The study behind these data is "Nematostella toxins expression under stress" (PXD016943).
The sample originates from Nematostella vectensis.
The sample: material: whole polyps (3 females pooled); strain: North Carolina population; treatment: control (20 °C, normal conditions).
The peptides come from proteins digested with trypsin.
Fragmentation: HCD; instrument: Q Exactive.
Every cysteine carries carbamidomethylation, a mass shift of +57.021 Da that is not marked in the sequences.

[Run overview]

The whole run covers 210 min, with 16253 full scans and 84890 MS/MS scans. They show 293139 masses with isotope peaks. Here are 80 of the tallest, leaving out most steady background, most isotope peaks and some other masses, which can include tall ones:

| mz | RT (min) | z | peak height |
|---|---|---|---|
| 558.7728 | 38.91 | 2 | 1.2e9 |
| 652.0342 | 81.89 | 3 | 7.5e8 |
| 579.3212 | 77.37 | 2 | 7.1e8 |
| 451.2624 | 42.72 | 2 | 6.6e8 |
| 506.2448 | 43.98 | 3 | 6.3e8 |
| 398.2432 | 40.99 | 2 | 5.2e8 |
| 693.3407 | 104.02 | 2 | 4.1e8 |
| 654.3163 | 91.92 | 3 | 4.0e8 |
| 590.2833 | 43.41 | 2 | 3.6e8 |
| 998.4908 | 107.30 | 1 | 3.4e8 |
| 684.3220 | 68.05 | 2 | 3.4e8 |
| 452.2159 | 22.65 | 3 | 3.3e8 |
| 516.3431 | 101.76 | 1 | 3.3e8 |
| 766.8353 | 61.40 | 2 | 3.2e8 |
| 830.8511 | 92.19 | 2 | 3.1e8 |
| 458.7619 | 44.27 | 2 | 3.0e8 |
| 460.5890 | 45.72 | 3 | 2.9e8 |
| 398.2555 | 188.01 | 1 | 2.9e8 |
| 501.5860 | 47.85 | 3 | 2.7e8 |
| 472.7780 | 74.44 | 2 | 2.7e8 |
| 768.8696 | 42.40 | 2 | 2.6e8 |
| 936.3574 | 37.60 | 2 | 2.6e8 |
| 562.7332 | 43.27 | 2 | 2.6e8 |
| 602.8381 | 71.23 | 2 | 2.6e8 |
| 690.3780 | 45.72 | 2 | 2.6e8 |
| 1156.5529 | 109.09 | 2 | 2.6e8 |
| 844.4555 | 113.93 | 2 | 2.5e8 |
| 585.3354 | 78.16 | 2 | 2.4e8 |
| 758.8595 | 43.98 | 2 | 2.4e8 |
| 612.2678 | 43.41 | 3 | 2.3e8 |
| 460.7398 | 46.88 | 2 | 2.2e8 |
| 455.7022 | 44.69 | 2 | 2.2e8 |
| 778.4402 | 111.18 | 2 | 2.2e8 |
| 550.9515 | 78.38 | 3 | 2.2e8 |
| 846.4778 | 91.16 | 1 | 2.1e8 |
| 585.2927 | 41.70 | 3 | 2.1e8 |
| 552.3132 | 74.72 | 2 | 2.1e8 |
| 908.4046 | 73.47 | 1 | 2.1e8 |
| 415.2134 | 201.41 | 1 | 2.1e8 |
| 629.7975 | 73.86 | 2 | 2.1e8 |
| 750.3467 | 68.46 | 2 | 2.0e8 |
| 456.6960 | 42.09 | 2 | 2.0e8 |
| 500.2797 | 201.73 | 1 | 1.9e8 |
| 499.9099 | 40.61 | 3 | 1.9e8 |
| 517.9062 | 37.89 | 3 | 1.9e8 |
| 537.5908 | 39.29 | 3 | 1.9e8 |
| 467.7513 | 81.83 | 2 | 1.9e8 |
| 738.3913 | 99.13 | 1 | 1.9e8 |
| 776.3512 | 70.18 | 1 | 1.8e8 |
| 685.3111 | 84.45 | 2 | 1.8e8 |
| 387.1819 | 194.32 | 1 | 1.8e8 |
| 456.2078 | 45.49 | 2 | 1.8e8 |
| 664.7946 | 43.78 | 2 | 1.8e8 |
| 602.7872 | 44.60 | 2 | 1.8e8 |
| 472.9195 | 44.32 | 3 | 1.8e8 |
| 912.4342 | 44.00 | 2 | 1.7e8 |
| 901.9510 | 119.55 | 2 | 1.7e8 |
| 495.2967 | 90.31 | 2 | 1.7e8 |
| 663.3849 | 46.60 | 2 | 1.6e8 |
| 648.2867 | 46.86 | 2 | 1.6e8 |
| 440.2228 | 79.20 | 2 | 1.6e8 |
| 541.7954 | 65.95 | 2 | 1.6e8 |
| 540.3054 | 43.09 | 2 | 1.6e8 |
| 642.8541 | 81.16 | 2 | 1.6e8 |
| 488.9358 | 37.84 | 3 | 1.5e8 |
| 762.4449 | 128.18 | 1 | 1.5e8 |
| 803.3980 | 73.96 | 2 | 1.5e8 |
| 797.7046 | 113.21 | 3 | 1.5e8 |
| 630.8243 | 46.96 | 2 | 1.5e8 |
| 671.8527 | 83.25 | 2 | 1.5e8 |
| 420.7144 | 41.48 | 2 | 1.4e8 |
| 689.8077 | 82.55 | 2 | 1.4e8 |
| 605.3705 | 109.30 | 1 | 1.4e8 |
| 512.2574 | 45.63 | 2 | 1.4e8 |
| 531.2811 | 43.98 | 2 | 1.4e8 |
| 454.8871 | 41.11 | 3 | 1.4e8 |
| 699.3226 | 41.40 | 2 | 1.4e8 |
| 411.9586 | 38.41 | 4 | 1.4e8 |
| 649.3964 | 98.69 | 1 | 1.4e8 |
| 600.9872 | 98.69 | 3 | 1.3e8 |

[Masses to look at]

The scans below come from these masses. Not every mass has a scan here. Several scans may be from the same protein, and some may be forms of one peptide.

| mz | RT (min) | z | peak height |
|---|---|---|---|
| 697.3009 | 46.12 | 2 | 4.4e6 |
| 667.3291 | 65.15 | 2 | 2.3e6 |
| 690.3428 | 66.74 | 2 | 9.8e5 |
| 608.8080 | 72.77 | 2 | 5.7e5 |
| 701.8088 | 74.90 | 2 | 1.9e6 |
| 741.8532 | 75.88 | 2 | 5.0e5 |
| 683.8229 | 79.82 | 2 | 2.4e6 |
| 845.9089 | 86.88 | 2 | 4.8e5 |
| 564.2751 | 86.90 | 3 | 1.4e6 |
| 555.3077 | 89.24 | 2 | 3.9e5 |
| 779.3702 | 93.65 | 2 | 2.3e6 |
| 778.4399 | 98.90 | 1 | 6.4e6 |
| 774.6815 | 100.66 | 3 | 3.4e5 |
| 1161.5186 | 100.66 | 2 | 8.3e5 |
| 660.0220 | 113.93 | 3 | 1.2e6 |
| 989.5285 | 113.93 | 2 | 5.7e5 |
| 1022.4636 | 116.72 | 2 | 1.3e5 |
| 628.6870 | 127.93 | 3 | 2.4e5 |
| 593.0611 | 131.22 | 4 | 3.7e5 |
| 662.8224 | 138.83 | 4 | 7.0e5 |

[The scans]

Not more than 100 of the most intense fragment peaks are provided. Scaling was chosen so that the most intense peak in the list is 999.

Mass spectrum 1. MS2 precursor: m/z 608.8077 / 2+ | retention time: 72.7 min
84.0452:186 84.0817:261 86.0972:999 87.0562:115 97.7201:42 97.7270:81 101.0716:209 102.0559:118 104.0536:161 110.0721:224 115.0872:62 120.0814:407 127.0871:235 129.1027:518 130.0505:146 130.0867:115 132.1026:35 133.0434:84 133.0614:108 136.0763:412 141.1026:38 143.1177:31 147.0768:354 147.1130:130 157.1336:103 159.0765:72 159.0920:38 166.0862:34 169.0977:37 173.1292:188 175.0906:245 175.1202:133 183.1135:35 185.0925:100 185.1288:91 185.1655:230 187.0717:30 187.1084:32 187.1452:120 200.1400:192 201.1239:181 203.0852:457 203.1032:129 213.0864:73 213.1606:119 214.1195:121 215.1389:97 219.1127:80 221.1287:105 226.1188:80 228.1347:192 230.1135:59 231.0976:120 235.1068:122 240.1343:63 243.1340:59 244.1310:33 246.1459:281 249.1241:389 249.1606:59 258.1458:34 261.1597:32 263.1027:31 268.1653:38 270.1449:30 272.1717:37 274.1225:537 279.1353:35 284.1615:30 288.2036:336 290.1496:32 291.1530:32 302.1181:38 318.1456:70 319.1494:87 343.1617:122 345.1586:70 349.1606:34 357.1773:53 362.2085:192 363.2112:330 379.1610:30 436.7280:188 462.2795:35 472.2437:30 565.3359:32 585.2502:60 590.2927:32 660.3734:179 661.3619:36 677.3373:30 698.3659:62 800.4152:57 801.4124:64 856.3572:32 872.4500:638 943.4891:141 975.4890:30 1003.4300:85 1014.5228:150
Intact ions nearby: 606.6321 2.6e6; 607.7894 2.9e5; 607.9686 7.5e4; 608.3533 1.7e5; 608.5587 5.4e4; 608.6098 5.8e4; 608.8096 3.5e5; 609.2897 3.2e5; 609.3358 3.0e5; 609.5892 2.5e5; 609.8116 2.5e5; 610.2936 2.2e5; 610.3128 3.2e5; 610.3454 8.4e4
Leading candidate: AMAAPDSGLDIR
Assignment confidence: 0.99
Other candidates: none
Fragment matches: 86.0972 imm. L/I | 104.0536 imm. M | 175.0906 a2 | 175.1202 y1 | 203.0852 b2 | 240.1343 AAP internal | 258.1458 SGL internal | 274.1225 b3 | 288.2036 y2 | 345.1586 b4 | 436.7280 y8(2+) | 472.2437 y9(2+) | 585.2502 PDSGLD internal | 660.3734 y6 | 872.4500 y8 | 943.4891 y9 | 1014.5228 y10

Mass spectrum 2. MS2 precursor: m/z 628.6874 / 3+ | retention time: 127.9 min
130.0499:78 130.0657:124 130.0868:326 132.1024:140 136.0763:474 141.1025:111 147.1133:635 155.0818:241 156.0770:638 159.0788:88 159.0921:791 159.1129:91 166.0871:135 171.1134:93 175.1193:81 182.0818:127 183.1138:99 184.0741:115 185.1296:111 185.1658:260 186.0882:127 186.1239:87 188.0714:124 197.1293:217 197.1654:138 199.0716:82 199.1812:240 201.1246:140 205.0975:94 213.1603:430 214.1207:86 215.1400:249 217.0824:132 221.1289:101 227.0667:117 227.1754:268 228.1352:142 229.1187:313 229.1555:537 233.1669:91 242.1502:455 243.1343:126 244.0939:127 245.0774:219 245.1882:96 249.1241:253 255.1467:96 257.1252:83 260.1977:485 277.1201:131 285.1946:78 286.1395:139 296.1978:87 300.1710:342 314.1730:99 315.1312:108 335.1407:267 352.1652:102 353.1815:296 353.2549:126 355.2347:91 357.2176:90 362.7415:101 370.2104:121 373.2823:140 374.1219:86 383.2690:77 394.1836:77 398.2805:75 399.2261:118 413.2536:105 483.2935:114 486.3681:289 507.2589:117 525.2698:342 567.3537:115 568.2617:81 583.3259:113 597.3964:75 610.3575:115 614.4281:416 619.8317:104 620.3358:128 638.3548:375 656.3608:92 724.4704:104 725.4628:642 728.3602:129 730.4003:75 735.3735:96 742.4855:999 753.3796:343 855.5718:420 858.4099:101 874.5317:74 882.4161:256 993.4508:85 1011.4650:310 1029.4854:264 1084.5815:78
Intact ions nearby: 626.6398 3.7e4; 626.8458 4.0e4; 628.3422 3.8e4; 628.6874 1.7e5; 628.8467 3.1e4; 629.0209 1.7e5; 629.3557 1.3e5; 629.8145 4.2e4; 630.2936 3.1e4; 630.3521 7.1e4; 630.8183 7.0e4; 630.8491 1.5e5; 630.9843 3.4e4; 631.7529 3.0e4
Leading candidate: EDGKLLDEEIQQLLLK
Assignment confidence: 0.99
Other candidates: none
Fragment matches: 130.0868 y1-17 | 147.1133 y1 | 217.0824 a2 | 227.0667 b2-18 | 245.0774 b2 | 260.1977 y2 | 355.2347 QLL internal | 370.2104 IQQ internal | 373.2823 y3 | 374.1219 DEE internal | 483.2935 IQQL internal | 486.3681 y4 | 525.2698 b5-18 | 597.3964 y5-17 | 614.4281 y5 | 638.3548 b6-18 | 656.3608 b6 | 725.4628 y6-17 | 742.4855 y6 | 753.3796 b7-18 | 855.5718 y7 | 882.4161 b8-18 | 1011.4650 b9-18 | 1029.4854 b9

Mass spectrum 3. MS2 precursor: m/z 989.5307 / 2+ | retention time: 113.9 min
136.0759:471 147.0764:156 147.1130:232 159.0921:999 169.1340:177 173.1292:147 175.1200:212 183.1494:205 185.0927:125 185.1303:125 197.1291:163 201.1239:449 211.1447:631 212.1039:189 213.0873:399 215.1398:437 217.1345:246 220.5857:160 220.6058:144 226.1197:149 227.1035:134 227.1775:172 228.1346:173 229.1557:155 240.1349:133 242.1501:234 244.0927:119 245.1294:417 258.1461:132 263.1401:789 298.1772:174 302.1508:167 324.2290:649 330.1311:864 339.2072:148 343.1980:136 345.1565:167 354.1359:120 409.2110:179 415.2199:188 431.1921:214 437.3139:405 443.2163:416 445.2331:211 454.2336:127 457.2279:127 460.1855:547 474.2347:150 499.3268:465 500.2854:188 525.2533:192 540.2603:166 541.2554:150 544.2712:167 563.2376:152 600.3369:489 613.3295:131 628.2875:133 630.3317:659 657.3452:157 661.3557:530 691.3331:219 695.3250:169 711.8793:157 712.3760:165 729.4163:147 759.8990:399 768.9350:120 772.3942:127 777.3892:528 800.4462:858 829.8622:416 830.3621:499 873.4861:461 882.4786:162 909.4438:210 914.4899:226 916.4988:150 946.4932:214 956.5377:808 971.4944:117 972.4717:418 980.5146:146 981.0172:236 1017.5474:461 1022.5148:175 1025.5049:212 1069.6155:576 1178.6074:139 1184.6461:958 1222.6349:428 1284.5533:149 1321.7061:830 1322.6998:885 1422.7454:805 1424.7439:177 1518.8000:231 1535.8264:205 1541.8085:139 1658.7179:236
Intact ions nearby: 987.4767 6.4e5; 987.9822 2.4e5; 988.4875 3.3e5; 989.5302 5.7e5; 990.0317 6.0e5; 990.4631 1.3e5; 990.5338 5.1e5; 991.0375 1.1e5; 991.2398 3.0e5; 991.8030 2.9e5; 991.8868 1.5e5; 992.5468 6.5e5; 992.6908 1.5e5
Leading candidate: VDDILTHDLGVAVRPNPF
Assignment confidence: 0.99
Other candidates: none
Fragment matches: 228.1346 GVA internal | 245.1294 y2-18 | 263.1401 y2 | 330.1311 b3 | 415.2199 a4 | 443.2163 b4 | 457.2279 DDIL internal | 474.2347 y4 | 630.3317 y5 | 657.3452 b6 | 661.3557 y12(2+) | 711.8793 y13(2+) | 712.3760 y6-17 | 729.4163 y6 | 759.8990 y14-17(2+) | 800.4462 y7 | 873.4861 y16-18(2+) | 882.4786 y16(2+) | 909.4438 b8 | 956.5377 y9 | 980.5146 precursor-18(2+) | 981.0172 precursor-17(2+) | 1022.5148 b9 | 1069.6155 y10 | 1178.6074 b11 | 1184.6461 y11 | 1321.7061 y12 | 1322.6998 y12 iso1 | 1422.7454 y13 | 1518.8000 y14-17 | 1535.8264 y14

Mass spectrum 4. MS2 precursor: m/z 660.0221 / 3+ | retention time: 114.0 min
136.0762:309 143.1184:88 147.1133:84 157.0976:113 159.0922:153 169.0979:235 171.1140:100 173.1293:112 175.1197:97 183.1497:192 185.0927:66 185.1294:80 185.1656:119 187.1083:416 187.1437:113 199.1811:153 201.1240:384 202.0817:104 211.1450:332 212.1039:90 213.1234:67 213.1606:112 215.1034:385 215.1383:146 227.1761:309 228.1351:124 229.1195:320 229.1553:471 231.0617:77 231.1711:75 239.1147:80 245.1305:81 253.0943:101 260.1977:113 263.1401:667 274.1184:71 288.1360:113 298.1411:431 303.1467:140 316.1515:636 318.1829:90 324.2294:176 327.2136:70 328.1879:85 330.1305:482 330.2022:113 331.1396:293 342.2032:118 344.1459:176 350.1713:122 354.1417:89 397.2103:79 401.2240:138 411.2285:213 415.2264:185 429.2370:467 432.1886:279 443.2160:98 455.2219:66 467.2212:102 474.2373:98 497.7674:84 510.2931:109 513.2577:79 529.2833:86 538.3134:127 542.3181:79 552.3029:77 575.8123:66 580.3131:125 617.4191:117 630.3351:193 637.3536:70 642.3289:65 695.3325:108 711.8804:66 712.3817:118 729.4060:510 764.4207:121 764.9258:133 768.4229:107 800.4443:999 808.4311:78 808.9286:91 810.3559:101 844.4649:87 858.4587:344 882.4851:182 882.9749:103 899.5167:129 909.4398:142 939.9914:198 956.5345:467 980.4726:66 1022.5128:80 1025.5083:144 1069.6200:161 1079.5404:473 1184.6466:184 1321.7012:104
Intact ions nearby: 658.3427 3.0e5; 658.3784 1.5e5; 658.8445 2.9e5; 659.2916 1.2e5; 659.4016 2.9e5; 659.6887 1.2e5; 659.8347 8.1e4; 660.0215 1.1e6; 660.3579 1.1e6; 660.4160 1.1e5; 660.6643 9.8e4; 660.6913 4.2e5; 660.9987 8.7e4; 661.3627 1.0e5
The same neutral mass as scan 3, in a different charge state and at about the same time. The peaks in common include that scan's y6, y7, y9, y10, y11, y12, y13(2+) and y16(2+).
Leading candidate: VDDILTHDLGVAVRPNPF
Assignment confidence: 0.99
Other candidates: none
Fragment matches: 187.1083 a2 | 215.1034 b2 | 228.1351 GVA internal | 245.1305 y2-18 | 263.1401 y2 | 327.2136 AVR internal | 330.1305 b3 | 342.2032 DIL internal | 344.1459 DDI internal | 354.1417 THD internal | 443.2160 b4 | 455.2219 b8(2+) | 474.2373 y4 | 630.3351 y5 | 711.8804 y13(2+) | 712.3817 y6-17 | 729.4060 y6 | 768.4229 y14(2+) | 800.4443 y7 | 858.4587 b16(2+) | 882.4851 y16(2+) | 899.5167 y8 | 909.4398 b8 | 939.9914 y17(2+) | 956.5345 y9 | 1022.5128 b9 | 1069.6200 y10 | 1079.5404 b10 | 1184.6466 y11 | 1321.7012 y12

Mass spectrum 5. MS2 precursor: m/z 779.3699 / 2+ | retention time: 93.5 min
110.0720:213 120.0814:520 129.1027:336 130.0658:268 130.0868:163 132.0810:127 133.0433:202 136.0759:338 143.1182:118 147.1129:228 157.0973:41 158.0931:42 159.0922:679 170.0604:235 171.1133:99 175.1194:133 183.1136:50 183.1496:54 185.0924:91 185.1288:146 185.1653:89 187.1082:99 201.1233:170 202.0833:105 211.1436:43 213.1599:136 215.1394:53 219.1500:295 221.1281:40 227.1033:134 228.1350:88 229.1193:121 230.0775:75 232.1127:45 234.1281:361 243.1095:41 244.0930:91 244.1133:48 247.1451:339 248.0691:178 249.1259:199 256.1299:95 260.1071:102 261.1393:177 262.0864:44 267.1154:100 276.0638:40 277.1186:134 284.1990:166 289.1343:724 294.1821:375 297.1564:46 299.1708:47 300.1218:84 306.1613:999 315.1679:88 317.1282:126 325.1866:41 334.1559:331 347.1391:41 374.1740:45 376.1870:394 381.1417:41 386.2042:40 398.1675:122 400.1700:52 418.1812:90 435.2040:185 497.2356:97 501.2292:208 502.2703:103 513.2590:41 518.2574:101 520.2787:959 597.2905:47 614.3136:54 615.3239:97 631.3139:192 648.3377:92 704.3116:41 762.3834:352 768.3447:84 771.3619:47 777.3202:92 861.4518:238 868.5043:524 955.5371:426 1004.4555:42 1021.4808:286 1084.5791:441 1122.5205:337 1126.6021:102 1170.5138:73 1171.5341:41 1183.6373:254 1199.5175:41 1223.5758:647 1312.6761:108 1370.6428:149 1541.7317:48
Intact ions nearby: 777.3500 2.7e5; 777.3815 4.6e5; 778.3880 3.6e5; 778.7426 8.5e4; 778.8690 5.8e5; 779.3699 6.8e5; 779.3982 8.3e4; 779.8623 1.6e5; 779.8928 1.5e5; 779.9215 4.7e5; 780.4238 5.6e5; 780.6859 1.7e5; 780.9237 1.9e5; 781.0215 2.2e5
Leading candidate: unknown

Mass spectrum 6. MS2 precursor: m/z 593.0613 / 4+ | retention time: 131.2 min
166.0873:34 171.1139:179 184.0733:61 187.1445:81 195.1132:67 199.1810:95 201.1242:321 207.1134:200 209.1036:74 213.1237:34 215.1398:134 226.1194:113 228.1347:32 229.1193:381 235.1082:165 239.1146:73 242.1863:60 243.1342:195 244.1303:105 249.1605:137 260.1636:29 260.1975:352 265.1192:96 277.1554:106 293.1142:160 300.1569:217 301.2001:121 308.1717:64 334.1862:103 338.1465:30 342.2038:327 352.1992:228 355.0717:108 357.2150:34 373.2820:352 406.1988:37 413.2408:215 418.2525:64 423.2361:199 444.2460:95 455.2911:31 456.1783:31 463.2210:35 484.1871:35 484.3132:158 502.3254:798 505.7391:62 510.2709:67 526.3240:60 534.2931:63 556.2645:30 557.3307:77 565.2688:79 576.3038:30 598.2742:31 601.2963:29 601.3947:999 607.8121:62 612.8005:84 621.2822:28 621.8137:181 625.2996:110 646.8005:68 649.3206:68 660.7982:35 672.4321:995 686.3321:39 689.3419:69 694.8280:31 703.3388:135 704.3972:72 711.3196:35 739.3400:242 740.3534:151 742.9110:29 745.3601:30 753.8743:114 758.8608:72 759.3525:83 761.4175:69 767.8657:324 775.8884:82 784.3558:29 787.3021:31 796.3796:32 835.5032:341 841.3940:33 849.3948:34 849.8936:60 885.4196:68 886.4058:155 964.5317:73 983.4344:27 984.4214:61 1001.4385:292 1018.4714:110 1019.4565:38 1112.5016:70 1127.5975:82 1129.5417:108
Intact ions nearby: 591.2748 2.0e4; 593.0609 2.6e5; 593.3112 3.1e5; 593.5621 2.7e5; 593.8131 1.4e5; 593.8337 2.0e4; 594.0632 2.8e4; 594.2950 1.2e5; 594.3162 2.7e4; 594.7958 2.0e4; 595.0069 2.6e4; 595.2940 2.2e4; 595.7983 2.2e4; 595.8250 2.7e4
Leading candidate: ITHASDNFDKLYEYAVELIK
Assignment confidence: 0.99
Other candidates: none
Fragment matches: 171.1139 AV internal | 187.1445 y3(2+) | 201.1242 VE-28 internal | 207.1134 YA-28 internal | 209.1036 HA internal | 215.1398 b2 | 229.1193 VE internal | 235.1082 YA internal | 239.1146 TH internal | 242.1863 y2-18 | 243.1342 EL internal | 244.1303 DK internal | 249.1605 LY-28 internal | 260.1975 y2 | 265.1192 YE-28 internal | 277.1554 LY internal | 293.1142 YE internal | 300.1569 AVE internal | 301.2001 y5(2+) | 334.1862 b3-18 | 342.2038 VEL internal | 352.1992 b3 | 357.2150 DKL internal | 373.2820 y3 | 406.1988 LYE internal | 413.2408 AVEL internal | 418.2525 y7(2+) | 423.2361 b4 | 455.2911 VELI internal | 456.1783 YEY internal | 463.2210 EYAV internal | 484.3132 y4-18 | 502.3254 y4 | 510.2709 b5 | 534.2931 KLYE internal | 556.2645 b10-18(2+) | 565.2688 b10(2+) | 601.3947 y5 | 612.8005 b11-18(2+) | 621.8137 b11(2+) | 625.2996 b6 | 672.4321 y6 | 694.8280 b12-17(2+) | 703.3388 b12(2+) | 739.3400 b7 | 758.8608 b13-18(2+) | 759.3525 b13-17(2+) | 767.8657 b13(2+) | 835.5032 y7 | 849.3948 b14(2+) | 849.8936 b14(2+) iso1 | 886.4058 b8 | 964.5317 y8 | 983.4344 b9-18 | 984.4214 b9-17 | 1001.4385 b9 | 1112.5016 b10-17 | 1127.5975 y9 | 1129.5417 b10

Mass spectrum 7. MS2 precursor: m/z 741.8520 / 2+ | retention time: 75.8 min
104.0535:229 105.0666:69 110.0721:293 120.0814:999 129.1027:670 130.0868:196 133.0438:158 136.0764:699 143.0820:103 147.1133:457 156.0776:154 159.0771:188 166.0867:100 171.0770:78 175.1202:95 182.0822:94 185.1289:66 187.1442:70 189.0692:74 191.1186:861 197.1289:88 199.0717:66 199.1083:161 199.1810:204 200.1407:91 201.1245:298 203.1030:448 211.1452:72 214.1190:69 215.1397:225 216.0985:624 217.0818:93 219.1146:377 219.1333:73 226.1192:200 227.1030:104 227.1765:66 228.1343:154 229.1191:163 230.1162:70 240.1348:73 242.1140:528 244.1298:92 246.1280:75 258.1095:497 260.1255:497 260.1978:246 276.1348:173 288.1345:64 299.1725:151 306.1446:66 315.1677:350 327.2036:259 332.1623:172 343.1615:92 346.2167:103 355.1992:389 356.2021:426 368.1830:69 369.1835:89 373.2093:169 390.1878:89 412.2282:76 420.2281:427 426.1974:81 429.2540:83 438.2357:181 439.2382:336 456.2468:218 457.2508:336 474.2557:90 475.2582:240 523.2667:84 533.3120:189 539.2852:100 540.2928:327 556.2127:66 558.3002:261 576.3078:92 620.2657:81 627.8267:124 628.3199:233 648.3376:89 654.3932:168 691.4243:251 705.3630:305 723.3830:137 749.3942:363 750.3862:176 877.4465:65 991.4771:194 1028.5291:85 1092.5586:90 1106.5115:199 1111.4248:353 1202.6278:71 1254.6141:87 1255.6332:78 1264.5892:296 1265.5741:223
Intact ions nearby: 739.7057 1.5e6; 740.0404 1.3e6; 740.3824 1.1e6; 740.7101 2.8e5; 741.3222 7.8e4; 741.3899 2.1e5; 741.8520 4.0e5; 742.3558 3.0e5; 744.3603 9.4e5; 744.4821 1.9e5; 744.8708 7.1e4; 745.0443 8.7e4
Leading candidate: AFGTDNQTDICLK
Assignment confidence: 0.99
Other candidates: none
Fragment matches: 120.0814 imm. F | 129.1027 y1-18 | 130.0868 y1-17 | 133.0438 imm. C(cam) | 147.1133 y1 | 191.1186 a2 | 219.1146 b2 | 260.1978 y2 | 276.1348 b3 | 288.1345 FGT-18 internal | 306.1446 FGT internal | 420.2281 y3 | 533.3120 y4 | 648.3376 y5 | 749.3942 y6 | 877.4465 y7 | 991.4771 y8 | 1106.5115 y9 | 1264.5892 y11

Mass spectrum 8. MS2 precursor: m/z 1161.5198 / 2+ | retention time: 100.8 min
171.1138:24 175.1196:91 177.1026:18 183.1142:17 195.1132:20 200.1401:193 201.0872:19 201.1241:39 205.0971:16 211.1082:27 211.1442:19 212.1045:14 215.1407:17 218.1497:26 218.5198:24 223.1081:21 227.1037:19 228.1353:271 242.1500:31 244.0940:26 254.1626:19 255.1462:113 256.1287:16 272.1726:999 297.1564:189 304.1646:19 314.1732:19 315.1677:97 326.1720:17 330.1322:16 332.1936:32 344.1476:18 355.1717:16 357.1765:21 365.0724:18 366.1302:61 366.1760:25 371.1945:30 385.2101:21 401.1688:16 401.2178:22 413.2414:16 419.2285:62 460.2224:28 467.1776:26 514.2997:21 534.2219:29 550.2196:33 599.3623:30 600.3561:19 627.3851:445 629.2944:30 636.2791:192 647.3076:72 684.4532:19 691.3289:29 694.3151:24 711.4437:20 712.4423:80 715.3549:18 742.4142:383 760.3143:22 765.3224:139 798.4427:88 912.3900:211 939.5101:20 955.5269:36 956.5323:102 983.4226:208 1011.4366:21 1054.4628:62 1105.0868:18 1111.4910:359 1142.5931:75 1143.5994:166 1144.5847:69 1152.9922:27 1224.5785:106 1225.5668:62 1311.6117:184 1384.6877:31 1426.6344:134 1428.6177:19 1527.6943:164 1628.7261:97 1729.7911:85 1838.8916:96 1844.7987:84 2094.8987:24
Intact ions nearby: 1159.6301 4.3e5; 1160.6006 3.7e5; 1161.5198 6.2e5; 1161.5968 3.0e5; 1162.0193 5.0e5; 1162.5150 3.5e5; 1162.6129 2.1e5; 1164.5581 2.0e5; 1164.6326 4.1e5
Leading candidate: NLSYDTTTDSLGAAFEGCSNAK
Assignment confidence: 0.99
Other candidates: none
Fragment matches: 171.1138 LG internal | 200.1401 a2 | 201.1241 y2-17 | 211.1082 b2-17 | 218.1497 y2 | 228.1353 b2 | 242.1500 LGA internal | 297.1564 b3-18 | 315.1677 b3 | 332.1936 y3 | 366.1302 SYD internal | 401.2178 y4-18 | 419.2285 y4 | 460.2224 b4-18 | 467.1776 SYDT internal | 636.2791 y6 | 647.3076 y13-18(2+) | 694.3151 b6 | 765.3224 y7 | 912.3900 y8 | 983.4226 y9 | 1011.4366 b9 | 1054.4628 y10 | 1111.4910 y11 | 1152.9922 precursor-17(2+) | 1224.5785 y12 | 1311.6117 y13 | 1426.6344 y14 | 1527.6943 y15 | 1628.7261 y16 | 1729.7911 y17 | 1844.7987 y18 | 2094.8987 y20

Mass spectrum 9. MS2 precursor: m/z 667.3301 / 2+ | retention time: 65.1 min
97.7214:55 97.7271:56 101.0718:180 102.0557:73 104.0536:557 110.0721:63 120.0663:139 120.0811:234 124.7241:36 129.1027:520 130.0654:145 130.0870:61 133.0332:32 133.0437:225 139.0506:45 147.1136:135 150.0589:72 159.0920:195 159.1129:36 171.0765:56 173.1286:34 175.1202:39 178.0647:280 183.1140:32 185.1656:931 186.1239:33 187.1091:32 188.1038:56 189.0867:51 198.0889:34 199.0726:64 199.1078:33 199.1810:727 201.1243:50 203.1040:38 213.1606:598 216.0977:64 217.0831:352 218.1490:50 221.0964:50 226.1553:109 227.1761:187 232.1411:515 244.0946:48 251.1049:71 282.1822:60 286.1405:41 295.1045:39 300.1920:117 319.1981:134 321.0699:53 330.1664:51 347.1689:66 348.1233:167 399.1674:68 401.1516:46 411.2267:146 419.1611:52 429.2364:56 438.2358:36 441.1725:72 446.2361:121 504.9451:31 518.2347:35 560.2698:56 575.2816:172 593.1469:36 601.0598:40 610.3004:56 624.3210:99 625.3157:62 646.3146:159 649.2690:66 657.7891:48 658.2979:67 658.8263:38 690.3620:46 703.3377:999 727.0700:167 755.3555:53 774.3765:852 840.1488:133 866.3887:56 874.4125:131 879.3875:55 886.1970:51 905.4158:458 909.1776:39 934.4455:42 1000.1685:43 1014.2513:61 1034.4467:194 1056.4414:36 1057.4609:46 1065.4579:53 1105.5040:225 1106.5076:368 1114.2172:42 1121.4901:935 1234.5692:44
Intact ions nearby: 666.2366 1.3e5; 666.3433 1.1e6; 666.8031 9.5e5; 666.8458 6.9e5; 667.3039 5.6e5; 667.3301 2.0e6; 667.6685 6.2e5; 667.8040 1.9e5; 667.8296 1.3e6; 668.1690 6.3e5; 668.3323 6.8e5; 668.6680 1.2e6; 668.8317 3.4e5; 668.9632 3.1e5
Leading candidate: VLSEMAGAEVDGR
Assignment confidence: 0.99
Other candidates: none
Fragment matches: 102.0557 imm. E | 104.0536 imm. M | 173.1286 LS-28 internal | 175.1202 y1 | 183.1140 LS-18 internal | 185.1656 a2 | 189.0867 SE-28 internal | 199.0726 SE-18 internal | 201.1243 LS internal | 213.1606 b2 | 217.0831 SE internal | 232.1411 y2 | 282.1822 b3-18 | 300.1920 b3 | 330.1664 LSE internal | 347.1689 y3 | 348.1233 SEM internal | 411.2267 b4-18 | 419.1611 SEMA internal | 429.2364 b4 | 446.2361 y4 | 560.2698 b5 | 575.2816 y5 | 646.3146 y6 | 703.3377 y7 | 774.3765 y8 | 905.4158 y9 | 1034.4467 y10 | 1121.4901 y11 | 1234.5692 y12

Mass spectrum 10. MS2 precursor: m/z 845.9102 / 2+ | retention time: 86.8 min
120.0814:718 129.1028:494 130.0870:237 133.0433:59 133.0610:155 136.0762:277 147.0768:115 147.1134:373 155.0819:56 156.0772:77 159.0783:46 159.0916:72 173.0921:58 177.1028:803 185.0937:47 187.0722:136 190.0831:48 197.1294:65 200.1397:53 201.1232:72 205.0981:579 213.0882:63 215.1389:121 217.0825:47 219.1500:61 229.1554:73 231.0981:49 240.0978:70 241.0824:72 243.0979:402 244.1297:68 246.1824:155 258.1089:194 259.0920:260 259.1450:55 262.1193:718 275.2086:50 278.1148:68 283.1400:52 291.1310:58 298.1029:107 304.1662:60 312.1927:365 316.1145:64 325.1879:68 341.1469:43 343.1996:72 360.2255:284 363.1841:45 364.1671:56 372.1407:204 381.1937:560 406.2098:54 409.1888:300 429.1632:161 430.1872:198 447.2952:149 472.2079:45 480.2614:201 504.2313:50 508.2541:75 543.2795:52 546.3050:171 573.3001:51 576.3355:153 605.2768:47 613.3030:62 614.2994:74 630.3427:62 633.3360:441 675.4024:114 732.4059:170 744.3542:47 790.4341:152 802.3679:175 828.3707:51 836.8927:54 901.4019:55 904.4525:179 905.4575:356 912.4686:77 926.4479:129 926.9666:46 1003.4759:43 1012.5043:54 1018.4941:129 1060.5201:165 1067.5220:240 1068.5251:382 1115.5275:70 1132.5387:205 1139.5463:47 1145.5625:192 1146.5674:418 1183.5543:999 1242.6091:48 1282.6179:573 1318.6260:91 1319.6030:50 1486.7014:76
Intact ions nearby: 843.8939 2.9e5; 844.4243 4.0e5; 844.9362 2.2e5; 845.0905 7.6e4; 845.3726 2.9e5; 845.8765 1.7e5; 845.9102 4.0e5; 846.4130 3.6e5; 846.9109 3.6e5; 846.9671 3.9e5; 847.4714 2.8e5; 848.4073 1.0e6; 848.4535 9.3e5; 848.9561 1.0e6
Leading candidate: GFGFVDYDDVETAKK
Assignment confidence: 0.99
Other candidates: none
Fragment matches: 120.0814 imm. F | 129.1028 y1-18 | 130.0870 y1-17 | 136.0762 imm. Y | 147.1134 y1 | 155.0819 TA-18 internal | 173.0921 TA internal | 177.1028 a2 | 200.1397 AK internal | 205.0981 b2 | 213.0882 ET-18 internal | 231.0981 ET internal | 262.1193 b3 | 275.2086 y2 | 304.1662 GFV internal | 381.1937 a4 | 409.1888 b4 | 447.2952 y4 | 480.2614 a5 | 508.2541 b5 | 576.3355 y5 | 605.2768 b6-18 | 675.4024 y6 | 790.4341 y7 | 836.8927 precursor-18(2+) | 905.4575 y8 | 1068.5251 y9 | 1183.5543 y10 | 1282.6179 y11 | 1486.7014 y13

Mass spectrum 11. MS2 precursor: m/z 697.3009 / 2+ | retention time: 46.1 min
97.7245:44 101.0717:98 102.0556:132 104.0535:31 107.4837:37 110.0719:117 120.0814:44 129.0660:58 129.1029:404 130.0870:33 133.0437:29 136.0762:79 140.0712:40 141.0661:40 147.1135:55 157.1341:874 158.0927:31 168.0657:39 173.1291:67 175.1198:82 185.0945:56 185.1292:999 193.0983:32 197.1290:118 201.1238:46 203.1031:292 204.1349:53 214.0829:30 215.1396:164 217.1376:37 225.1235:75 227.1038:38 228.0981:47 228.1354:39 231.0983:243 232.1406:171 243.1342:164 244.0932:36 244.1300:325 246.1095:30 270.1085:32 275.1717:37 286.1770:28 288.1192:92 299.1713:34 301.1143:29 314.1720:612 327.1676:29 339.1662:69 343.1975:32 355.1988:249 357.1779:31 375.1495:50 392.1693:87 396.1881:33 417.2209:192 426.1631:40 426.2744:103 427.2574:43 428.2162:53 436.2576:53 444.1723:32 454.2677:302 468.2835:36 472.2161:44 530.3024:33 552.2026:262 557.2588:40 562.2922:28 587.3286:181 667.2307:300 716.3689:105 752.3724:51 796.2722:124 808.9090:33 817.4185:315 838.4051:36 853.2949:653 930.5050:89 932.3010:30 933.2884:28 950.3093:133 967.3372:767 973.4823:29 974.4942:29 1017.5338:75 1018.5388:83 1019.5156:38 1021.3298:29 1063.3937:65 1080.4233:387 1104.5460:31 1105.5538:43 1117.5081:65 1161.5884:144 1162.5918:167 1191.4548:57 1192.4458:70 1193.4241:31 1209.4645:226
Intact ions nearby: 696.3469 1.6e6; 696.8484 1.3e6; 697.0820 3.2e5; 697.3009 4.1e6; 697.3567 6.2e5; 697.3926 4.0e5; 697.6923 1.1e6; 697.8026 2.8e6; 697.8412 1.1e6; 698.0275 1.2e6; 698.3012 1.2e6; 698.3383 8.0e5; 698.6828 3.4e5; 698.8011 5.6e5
Leading candidate: ALELNGEDCCGR
Assignment confidence: 0.99
Other candidates: none
Fragment matches: 102.0556 imm. E | 133.0437 imm. C(cam) | 157.1341 a2 | 158.0927 y1-17 | 175.1198 y1 | 185.1292 b2 | 215.1396 LE-28 internal | 225.1235 LE-18 internal | 228.1354 LN internal | 232.1406 y2 | 243.1342 LE internal | 286.1770 a3 | 301.1143 NGE internal | 314.1720 b3 | 339.1662 ELN-18 internal | 357.1779 ELN internal | 375.1495 y3-17 | 392.1693 y3 | 427.2574 b4 | 552.2026 y4 | 667.2307 y5 | 796.2722 y6 | 853.2949 y7 | 950.3093 y8-17 | 967.3372 y8 | 1063.3937 y9-17 | 1080.4233 y9 | 1191.4548 y10-18 | 1192.4458 y10-17 | 1209.4645 y10

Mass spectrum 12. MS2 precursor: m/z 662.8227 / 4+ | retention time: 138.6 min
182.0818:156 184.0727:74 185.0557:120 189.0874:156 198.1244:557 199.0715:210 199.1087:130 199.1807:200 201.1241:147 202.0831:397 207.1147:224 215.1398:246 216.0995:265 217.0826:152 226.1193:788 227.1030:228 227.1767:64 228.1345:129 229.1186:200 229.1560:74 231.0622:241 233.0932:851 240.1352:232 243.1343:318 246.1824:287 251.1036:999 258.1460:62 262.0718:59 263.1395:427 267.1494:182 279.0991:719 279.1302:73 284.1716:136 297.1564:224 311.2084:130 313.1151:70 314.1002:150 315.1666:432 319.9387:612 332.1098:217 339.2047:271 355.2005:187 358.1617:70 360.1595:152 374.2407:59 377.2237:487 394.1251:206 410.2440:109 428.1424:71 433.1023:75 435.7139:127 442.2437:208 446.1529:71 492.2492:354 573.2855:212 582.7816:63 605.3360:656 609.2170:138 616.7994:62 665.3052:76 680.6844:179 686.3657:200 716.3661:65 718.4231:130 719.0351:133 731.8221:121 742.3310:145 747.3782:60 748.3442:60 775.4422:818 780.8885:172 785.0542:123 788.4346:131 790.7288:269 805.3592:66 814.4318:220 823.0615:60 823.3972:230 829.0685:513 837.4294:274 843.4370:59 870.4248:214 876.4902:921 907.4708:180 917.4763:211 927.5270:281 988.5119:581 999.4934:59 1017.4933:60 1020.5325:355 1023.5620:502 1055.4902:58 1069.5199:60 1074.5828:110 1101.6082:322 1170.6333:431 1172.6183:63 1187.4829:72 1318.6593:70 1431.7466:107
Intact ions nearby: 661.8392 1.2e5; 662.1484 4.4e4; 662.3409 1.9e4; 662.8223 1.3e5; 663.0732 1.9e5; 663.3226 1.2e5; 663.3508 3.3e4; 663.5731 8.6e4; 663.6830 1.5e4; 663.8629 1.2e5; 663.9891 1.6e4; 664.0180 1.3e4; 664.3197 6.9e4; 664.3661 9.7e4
Leading candidate: YDDTNPEKEEEKFFTGILDMVK
Assignment confidence: 0.99
Other candidates: none
Fragment matches: 229.1560 y2-17 | 246.1824 y2 | 251.1036 a2 | 279.0991 b2 | 314.1002 DDT-18 internal | 332.1098 DDT internal | 355.2005 PEK internal | 360.1595 LDM internal | 377.2237 y3 | 394.1251 b3 | 446.1529 DDTN internal | 492.2492 y4 | 605.3360 y5 | 609.2170 b5 | 680.6844 y17(3+) | 718.4231 y6 | 742.3310 PEKEEE internal | 775.4422 y7 | 790.7288 y20(3+) | 829.0685 y21(3+) | 843.4370 y14(2+) | 876.4902 y8 | 907.4708 y15(2+) | 1020.5325 y17(2+) | 1023.5620 y9 | 1170.6333 y10

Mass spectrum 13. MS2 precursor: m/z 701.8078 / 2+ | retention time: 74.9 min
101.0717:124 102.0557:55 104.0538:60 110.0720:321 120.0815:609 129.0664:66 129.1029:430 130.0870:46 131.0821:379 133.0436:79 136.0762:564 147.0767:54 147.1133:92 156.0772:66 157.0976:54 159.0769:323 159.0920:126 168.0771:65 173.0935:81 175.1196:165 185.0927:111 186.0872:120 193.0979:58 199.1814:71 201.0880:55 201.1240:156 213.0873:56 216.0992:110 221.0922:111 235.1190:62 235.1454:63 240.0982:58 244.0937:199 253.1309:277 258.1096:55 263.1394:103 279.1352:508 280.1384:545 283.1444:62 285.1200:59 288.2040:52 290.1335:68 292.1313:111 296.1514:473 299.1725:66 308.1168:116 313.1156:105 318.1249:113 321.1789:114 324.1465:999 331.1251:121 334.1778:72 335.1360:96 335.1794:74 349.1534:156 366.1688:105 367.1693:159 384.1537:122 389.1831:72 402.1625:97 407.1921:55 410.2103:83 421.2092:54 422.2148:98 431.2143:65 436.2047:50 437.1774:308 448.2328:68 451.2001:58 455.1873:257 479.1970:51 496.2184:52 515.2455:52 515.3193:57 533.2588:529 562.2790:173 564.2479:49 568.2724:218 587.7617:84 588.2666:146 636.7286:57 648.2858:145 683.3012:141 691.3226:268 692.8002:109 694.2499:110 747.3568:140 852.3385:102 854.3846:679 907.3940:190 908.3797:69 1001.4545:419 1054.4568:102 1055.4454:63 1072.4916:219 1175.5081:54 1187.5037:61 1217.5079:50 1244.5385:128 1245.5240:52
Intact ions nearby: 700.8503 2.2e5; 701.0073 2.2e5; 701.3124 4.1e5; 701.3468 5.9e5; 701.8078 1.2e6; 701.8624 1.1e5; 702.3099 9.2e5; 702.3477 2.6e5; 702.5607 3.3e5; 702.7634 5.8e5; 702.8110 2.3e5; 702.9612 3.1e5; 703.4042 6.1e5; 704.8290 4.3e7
Leading candidate: QGYFCVDPDSSK
Assignment confidence: 0.99
Other candidates: none
Fragment matches: 101.0717 a1 | 120.0815 imm. F | 129.1029 y1-18 | 130.0870 y1-17 | 133.0436 imm. C(cam) | 136.0762 imm. Y | 147.1133 y1 | 168.0771 b2-18 | 186.0872 b2 | 321.1789 y3 | 349.1534 b3 | 436.2047 y4 | 479.1970 b4-17 | 496.2184 b4 | 515.2455 y5-18 | 533.2588 y5 | 648.2858 y6 | 692.8002 precursor-18(2+) | 747.3568 y7 | 852.3385 b7-18 | 907.3940 y8 | 1054.4568 y9 | 1217.5079 y10

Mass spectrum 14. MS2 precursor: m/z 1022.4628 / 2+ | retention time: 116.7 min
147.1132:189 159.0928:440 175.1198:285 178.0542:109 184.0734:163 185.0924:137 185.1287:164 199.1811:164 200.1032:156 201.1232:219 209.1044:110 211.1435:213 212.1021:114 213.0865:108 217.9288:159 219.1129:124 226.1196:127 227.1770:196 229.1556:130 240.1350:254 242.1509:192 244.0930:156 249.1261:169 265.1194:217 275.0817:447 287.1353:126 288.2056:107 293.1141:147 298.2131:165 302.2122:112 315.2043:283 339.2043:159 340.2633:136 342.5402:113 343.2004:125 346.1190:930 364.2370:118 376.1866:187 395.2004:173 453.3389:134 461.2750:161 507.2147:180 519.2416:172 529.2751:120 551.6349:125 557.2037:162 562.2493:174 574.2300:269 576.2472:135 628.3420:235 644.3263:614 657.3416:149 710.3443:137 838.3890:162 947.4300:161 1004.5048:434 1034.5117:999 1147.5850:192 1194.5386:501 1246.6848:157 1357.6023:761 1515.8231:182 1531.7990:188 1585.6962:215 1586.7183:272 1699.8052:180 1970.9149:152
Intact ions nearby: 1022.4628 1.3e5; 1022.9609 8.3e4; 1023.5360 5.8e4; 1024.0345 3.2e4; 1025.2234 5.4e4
Leading candidate: CNALDIYCPVQWEYGR
Assignment confidence: 0.99
Other candidates: none
Fragment matches: 159.0928 imm. W | 175.1198 y1 | 275.0817 b2 | 346.1190 b3 | 395.2004 y3 | 557.2037 b5-17 | 574.2300 b5 | 838.3890 y6 | 1034.5117 y8 | 1194.5386 y9 | 1357.6023 y10

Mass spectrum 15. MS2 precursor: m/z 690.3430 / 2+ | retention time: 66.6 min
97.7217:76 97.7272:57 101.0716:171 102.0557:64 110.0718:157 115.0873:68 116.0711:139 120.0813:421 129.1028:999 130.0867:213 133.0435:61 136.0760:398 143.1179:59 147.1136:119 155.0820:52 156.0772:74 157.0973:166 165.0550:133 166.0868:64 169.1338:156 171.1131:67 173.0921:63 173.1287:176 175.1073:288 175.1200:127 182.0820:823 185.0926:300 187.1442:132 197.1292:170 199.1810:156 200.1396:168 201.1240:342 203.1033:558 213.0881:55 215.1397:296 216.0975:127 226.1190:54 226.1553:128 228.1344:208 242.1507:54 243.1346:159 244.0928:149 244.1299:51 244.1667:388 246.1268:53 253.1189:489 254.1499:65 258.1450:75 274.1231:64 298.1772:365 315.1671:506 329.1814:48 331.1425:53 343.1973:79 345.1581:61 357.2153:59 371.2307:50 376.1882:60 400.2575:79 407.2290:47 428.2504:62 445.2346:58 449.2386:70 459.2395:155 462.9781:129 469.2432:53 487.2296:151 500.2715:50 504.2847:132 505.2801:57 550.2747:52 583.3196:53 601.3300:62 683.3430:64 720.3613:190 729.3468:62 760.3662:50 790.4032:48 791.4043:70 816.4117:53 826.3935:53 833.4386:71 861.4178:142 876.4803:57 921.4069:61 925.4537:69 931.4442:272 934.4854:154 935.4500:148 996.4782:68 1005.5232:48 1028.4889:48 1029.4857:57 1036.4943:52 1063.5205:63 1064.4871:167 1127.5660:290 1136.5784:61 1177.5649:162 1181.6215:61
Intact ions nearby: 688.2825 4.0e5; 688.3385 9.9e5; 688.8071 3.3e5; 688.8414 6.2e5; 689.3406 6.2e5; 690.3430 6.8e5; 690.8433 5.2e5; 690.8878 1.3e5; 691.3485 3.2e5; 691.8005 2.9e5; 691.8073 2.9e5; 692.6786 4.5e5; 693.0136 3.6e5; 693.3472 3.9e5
Leading candidate: TTLEDGKADPVAY
Assignment confidence: 0.99
Other candidates: none
Fragment matches: 102.0557 imm. E | 136.0760 imm. Y | 175.1073 a2 | 182.0820 y1 | 185.0926 b2-18 | 203.1033 b2 | 253.1189 y2 | 298.1772 b3-18 | 315.1671 KAD internal | 445.2346 b4 | 449.2386 y4 | 816.4117 b8 | 931.4442 b9 | 935.4500 y9 | 1028.4889 b10 | 1029.4857 b10 iso1 | 1064.4871 y10 | 1127.5660 b11 | 1177.5649 y11

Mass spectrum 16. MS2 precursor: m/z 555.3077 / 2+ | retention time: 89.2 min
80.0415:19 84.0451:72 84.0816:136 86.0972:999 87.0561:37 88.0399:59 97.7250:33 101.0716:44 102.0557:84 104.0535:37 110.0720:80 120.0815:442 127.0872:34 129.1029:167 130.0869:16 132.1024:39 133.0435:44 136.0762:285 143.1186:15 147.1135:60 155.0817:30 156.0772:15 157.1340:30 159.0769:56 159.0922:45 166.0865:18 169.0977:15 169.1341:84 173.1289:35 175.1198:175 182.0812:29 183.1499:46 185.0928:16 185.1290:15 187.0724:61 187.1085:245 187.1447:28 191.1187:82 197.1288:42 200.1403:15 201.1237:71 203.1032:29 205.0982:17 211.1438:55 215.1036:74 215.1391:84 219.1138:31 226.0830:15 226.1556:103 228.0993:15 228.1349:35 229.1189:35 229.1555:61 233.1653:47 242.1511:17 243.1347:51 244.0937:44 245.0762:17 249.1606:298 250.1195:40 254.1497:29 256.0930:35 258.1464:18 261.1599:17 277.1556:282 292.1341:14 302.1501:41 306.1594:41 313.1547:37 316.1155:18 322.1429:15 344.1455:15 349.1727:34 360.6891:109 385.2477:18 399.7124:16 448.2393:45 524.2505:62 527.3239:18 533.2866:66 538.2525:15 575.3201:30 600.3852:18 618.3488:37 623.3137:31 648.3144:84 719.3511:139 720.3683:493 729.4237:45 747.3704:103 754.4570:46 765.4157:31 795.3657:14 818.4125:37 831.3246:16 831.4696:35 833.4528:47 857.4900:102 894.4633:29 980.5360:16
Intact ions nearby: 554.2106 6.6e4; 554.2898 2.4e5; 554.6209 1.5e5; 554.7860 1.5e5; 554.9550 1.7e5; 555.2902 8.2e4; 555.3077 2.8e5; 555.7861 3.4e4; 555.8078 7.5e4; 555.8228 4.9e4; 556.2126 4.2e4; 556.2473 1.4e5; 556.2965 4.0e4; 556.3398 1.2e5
Leading candidate: LYIPVYADR
Assignment confidence: 0.98
Other candidates: none
Fragment matches: 86.0972 imm. L/I | 88.0399 imm. D | 136.0762 imm. Y | 175.1198 y1 | 249.1606 a2 | 277.1556 b2 | 360.6891 y6(2+) | 524.2505 y4 | 623.3137 y5 | 720.3683 y6 | 833.4528 y7

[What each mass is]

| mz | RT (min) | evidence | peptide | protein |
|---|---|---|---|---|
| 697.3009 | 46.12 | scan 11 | ALELNGEDCCGR | Serine/arginine-rich splicing factor 2 (A7SCR4) |
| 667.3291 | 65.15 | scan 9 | VLSEMAGAEVDGR | Serine/arginine-rich splicing factor 2 (A7SCR4) |
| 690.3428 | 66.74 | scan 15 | TTLEDGKADPVAY | Probable glutamine--tRNA ligase (A7S8N2) |
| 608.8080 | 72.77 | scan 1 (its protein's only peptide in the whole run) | AMAAPDSGLDIR | Dishevelled (A7S9L8) (rests on one peptide) |
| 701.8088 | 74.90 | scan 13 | QGYFCVDPDSSK | Probable glutamine--tRNA ligase (A7S8N2) |
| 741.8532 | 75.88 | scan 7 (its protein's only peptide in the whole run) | AFGTDNQTDICLK | Ribosome maturation protein SBDS (A7RWI6) (rests on one peptide) |
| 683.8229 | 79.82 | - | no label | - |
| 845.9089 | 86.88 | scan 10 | GFGFVDYDDVETAKK | Serine/arginine-rich splicing factor 2 (A7SCR4) |
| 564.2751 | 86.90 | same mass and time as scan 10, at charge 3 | GFGFVDYDDVETAKK | Serine/arginine-rich splicing factor 2 (A7SCR4) |
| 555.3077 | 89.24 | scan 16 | LYIPVYADR | Peptidoglycan binding-like domain-containing protein (A7RZY3) |
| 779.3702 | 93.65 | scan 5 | no label | - |
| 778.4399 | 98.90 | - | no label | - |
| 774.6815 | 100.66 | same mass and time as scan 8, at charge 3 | NLSYDTTTDSLGAAFEGCSNAK | Serine/arginine-rich splicing factor 2 (A7SCR4) |
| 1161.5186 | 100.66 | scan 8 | NLSYDTTTDSLGAAFEGCSNAK | Serine/arginine-rich splicing factor 2 (A7SCR4) |
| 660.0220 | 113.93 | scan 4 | VDDILTHDLGVAVRPNPF | Peptidoglycan binding-like domain-containing protein (A7RZY3) |
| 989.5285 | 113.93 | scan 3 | VDDILTHDLGVAVRPNPF | Peptidoglycan binding-like domain-containing protein (A7RZY3) |
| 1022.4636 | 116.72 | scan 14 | CNALDIYCPVQWEYGR | Probable glutamine--tRNA ligase (A7S8N2) |
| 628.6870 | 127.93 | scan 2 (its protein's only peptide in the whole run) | EDGKLLDEEIQQLLLK | Protein MIS12 homolog (A7SM34) (rests on one peptide) |
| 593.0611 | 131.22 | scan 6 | ITHASDNFDKLYEYAVELIK | Probable glutamine--tRNA ligase (A7S8N2) |
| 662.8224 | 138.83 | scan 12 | YDDTNPEKEEEKFFTGILDMVK | Probable glutamine--tRNA ligase (A7S8N2) |

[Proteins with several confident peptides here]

- Scans 3, 4 and 16: 2 peptides of Peptidoglycan binding-like domain-containing protein (NEMVEDRAFT_v1g99081, A7RZY3). These scans cover residues 81-89 and 219-236 of its 260 residues.
- Scans 6, 12, 13, 14 and 15: 5 peptides of Probable glutamine--tRNA ligase (NEMVEDRAFT_v1g167786, A7S8N2). These scans cover residues 302-323, 332-351, 406-418, 471-486 and 747-758 of its 776 residues.
- Scans 8, 9, 10 and 11: 4 peptides of Serine/arginine-rich splicing factor 2 (NEMVEDRAFT_v1g244349, A7SCR4). These scans cover residues 423-434, 483-504 and 516-543 of its 607 residues.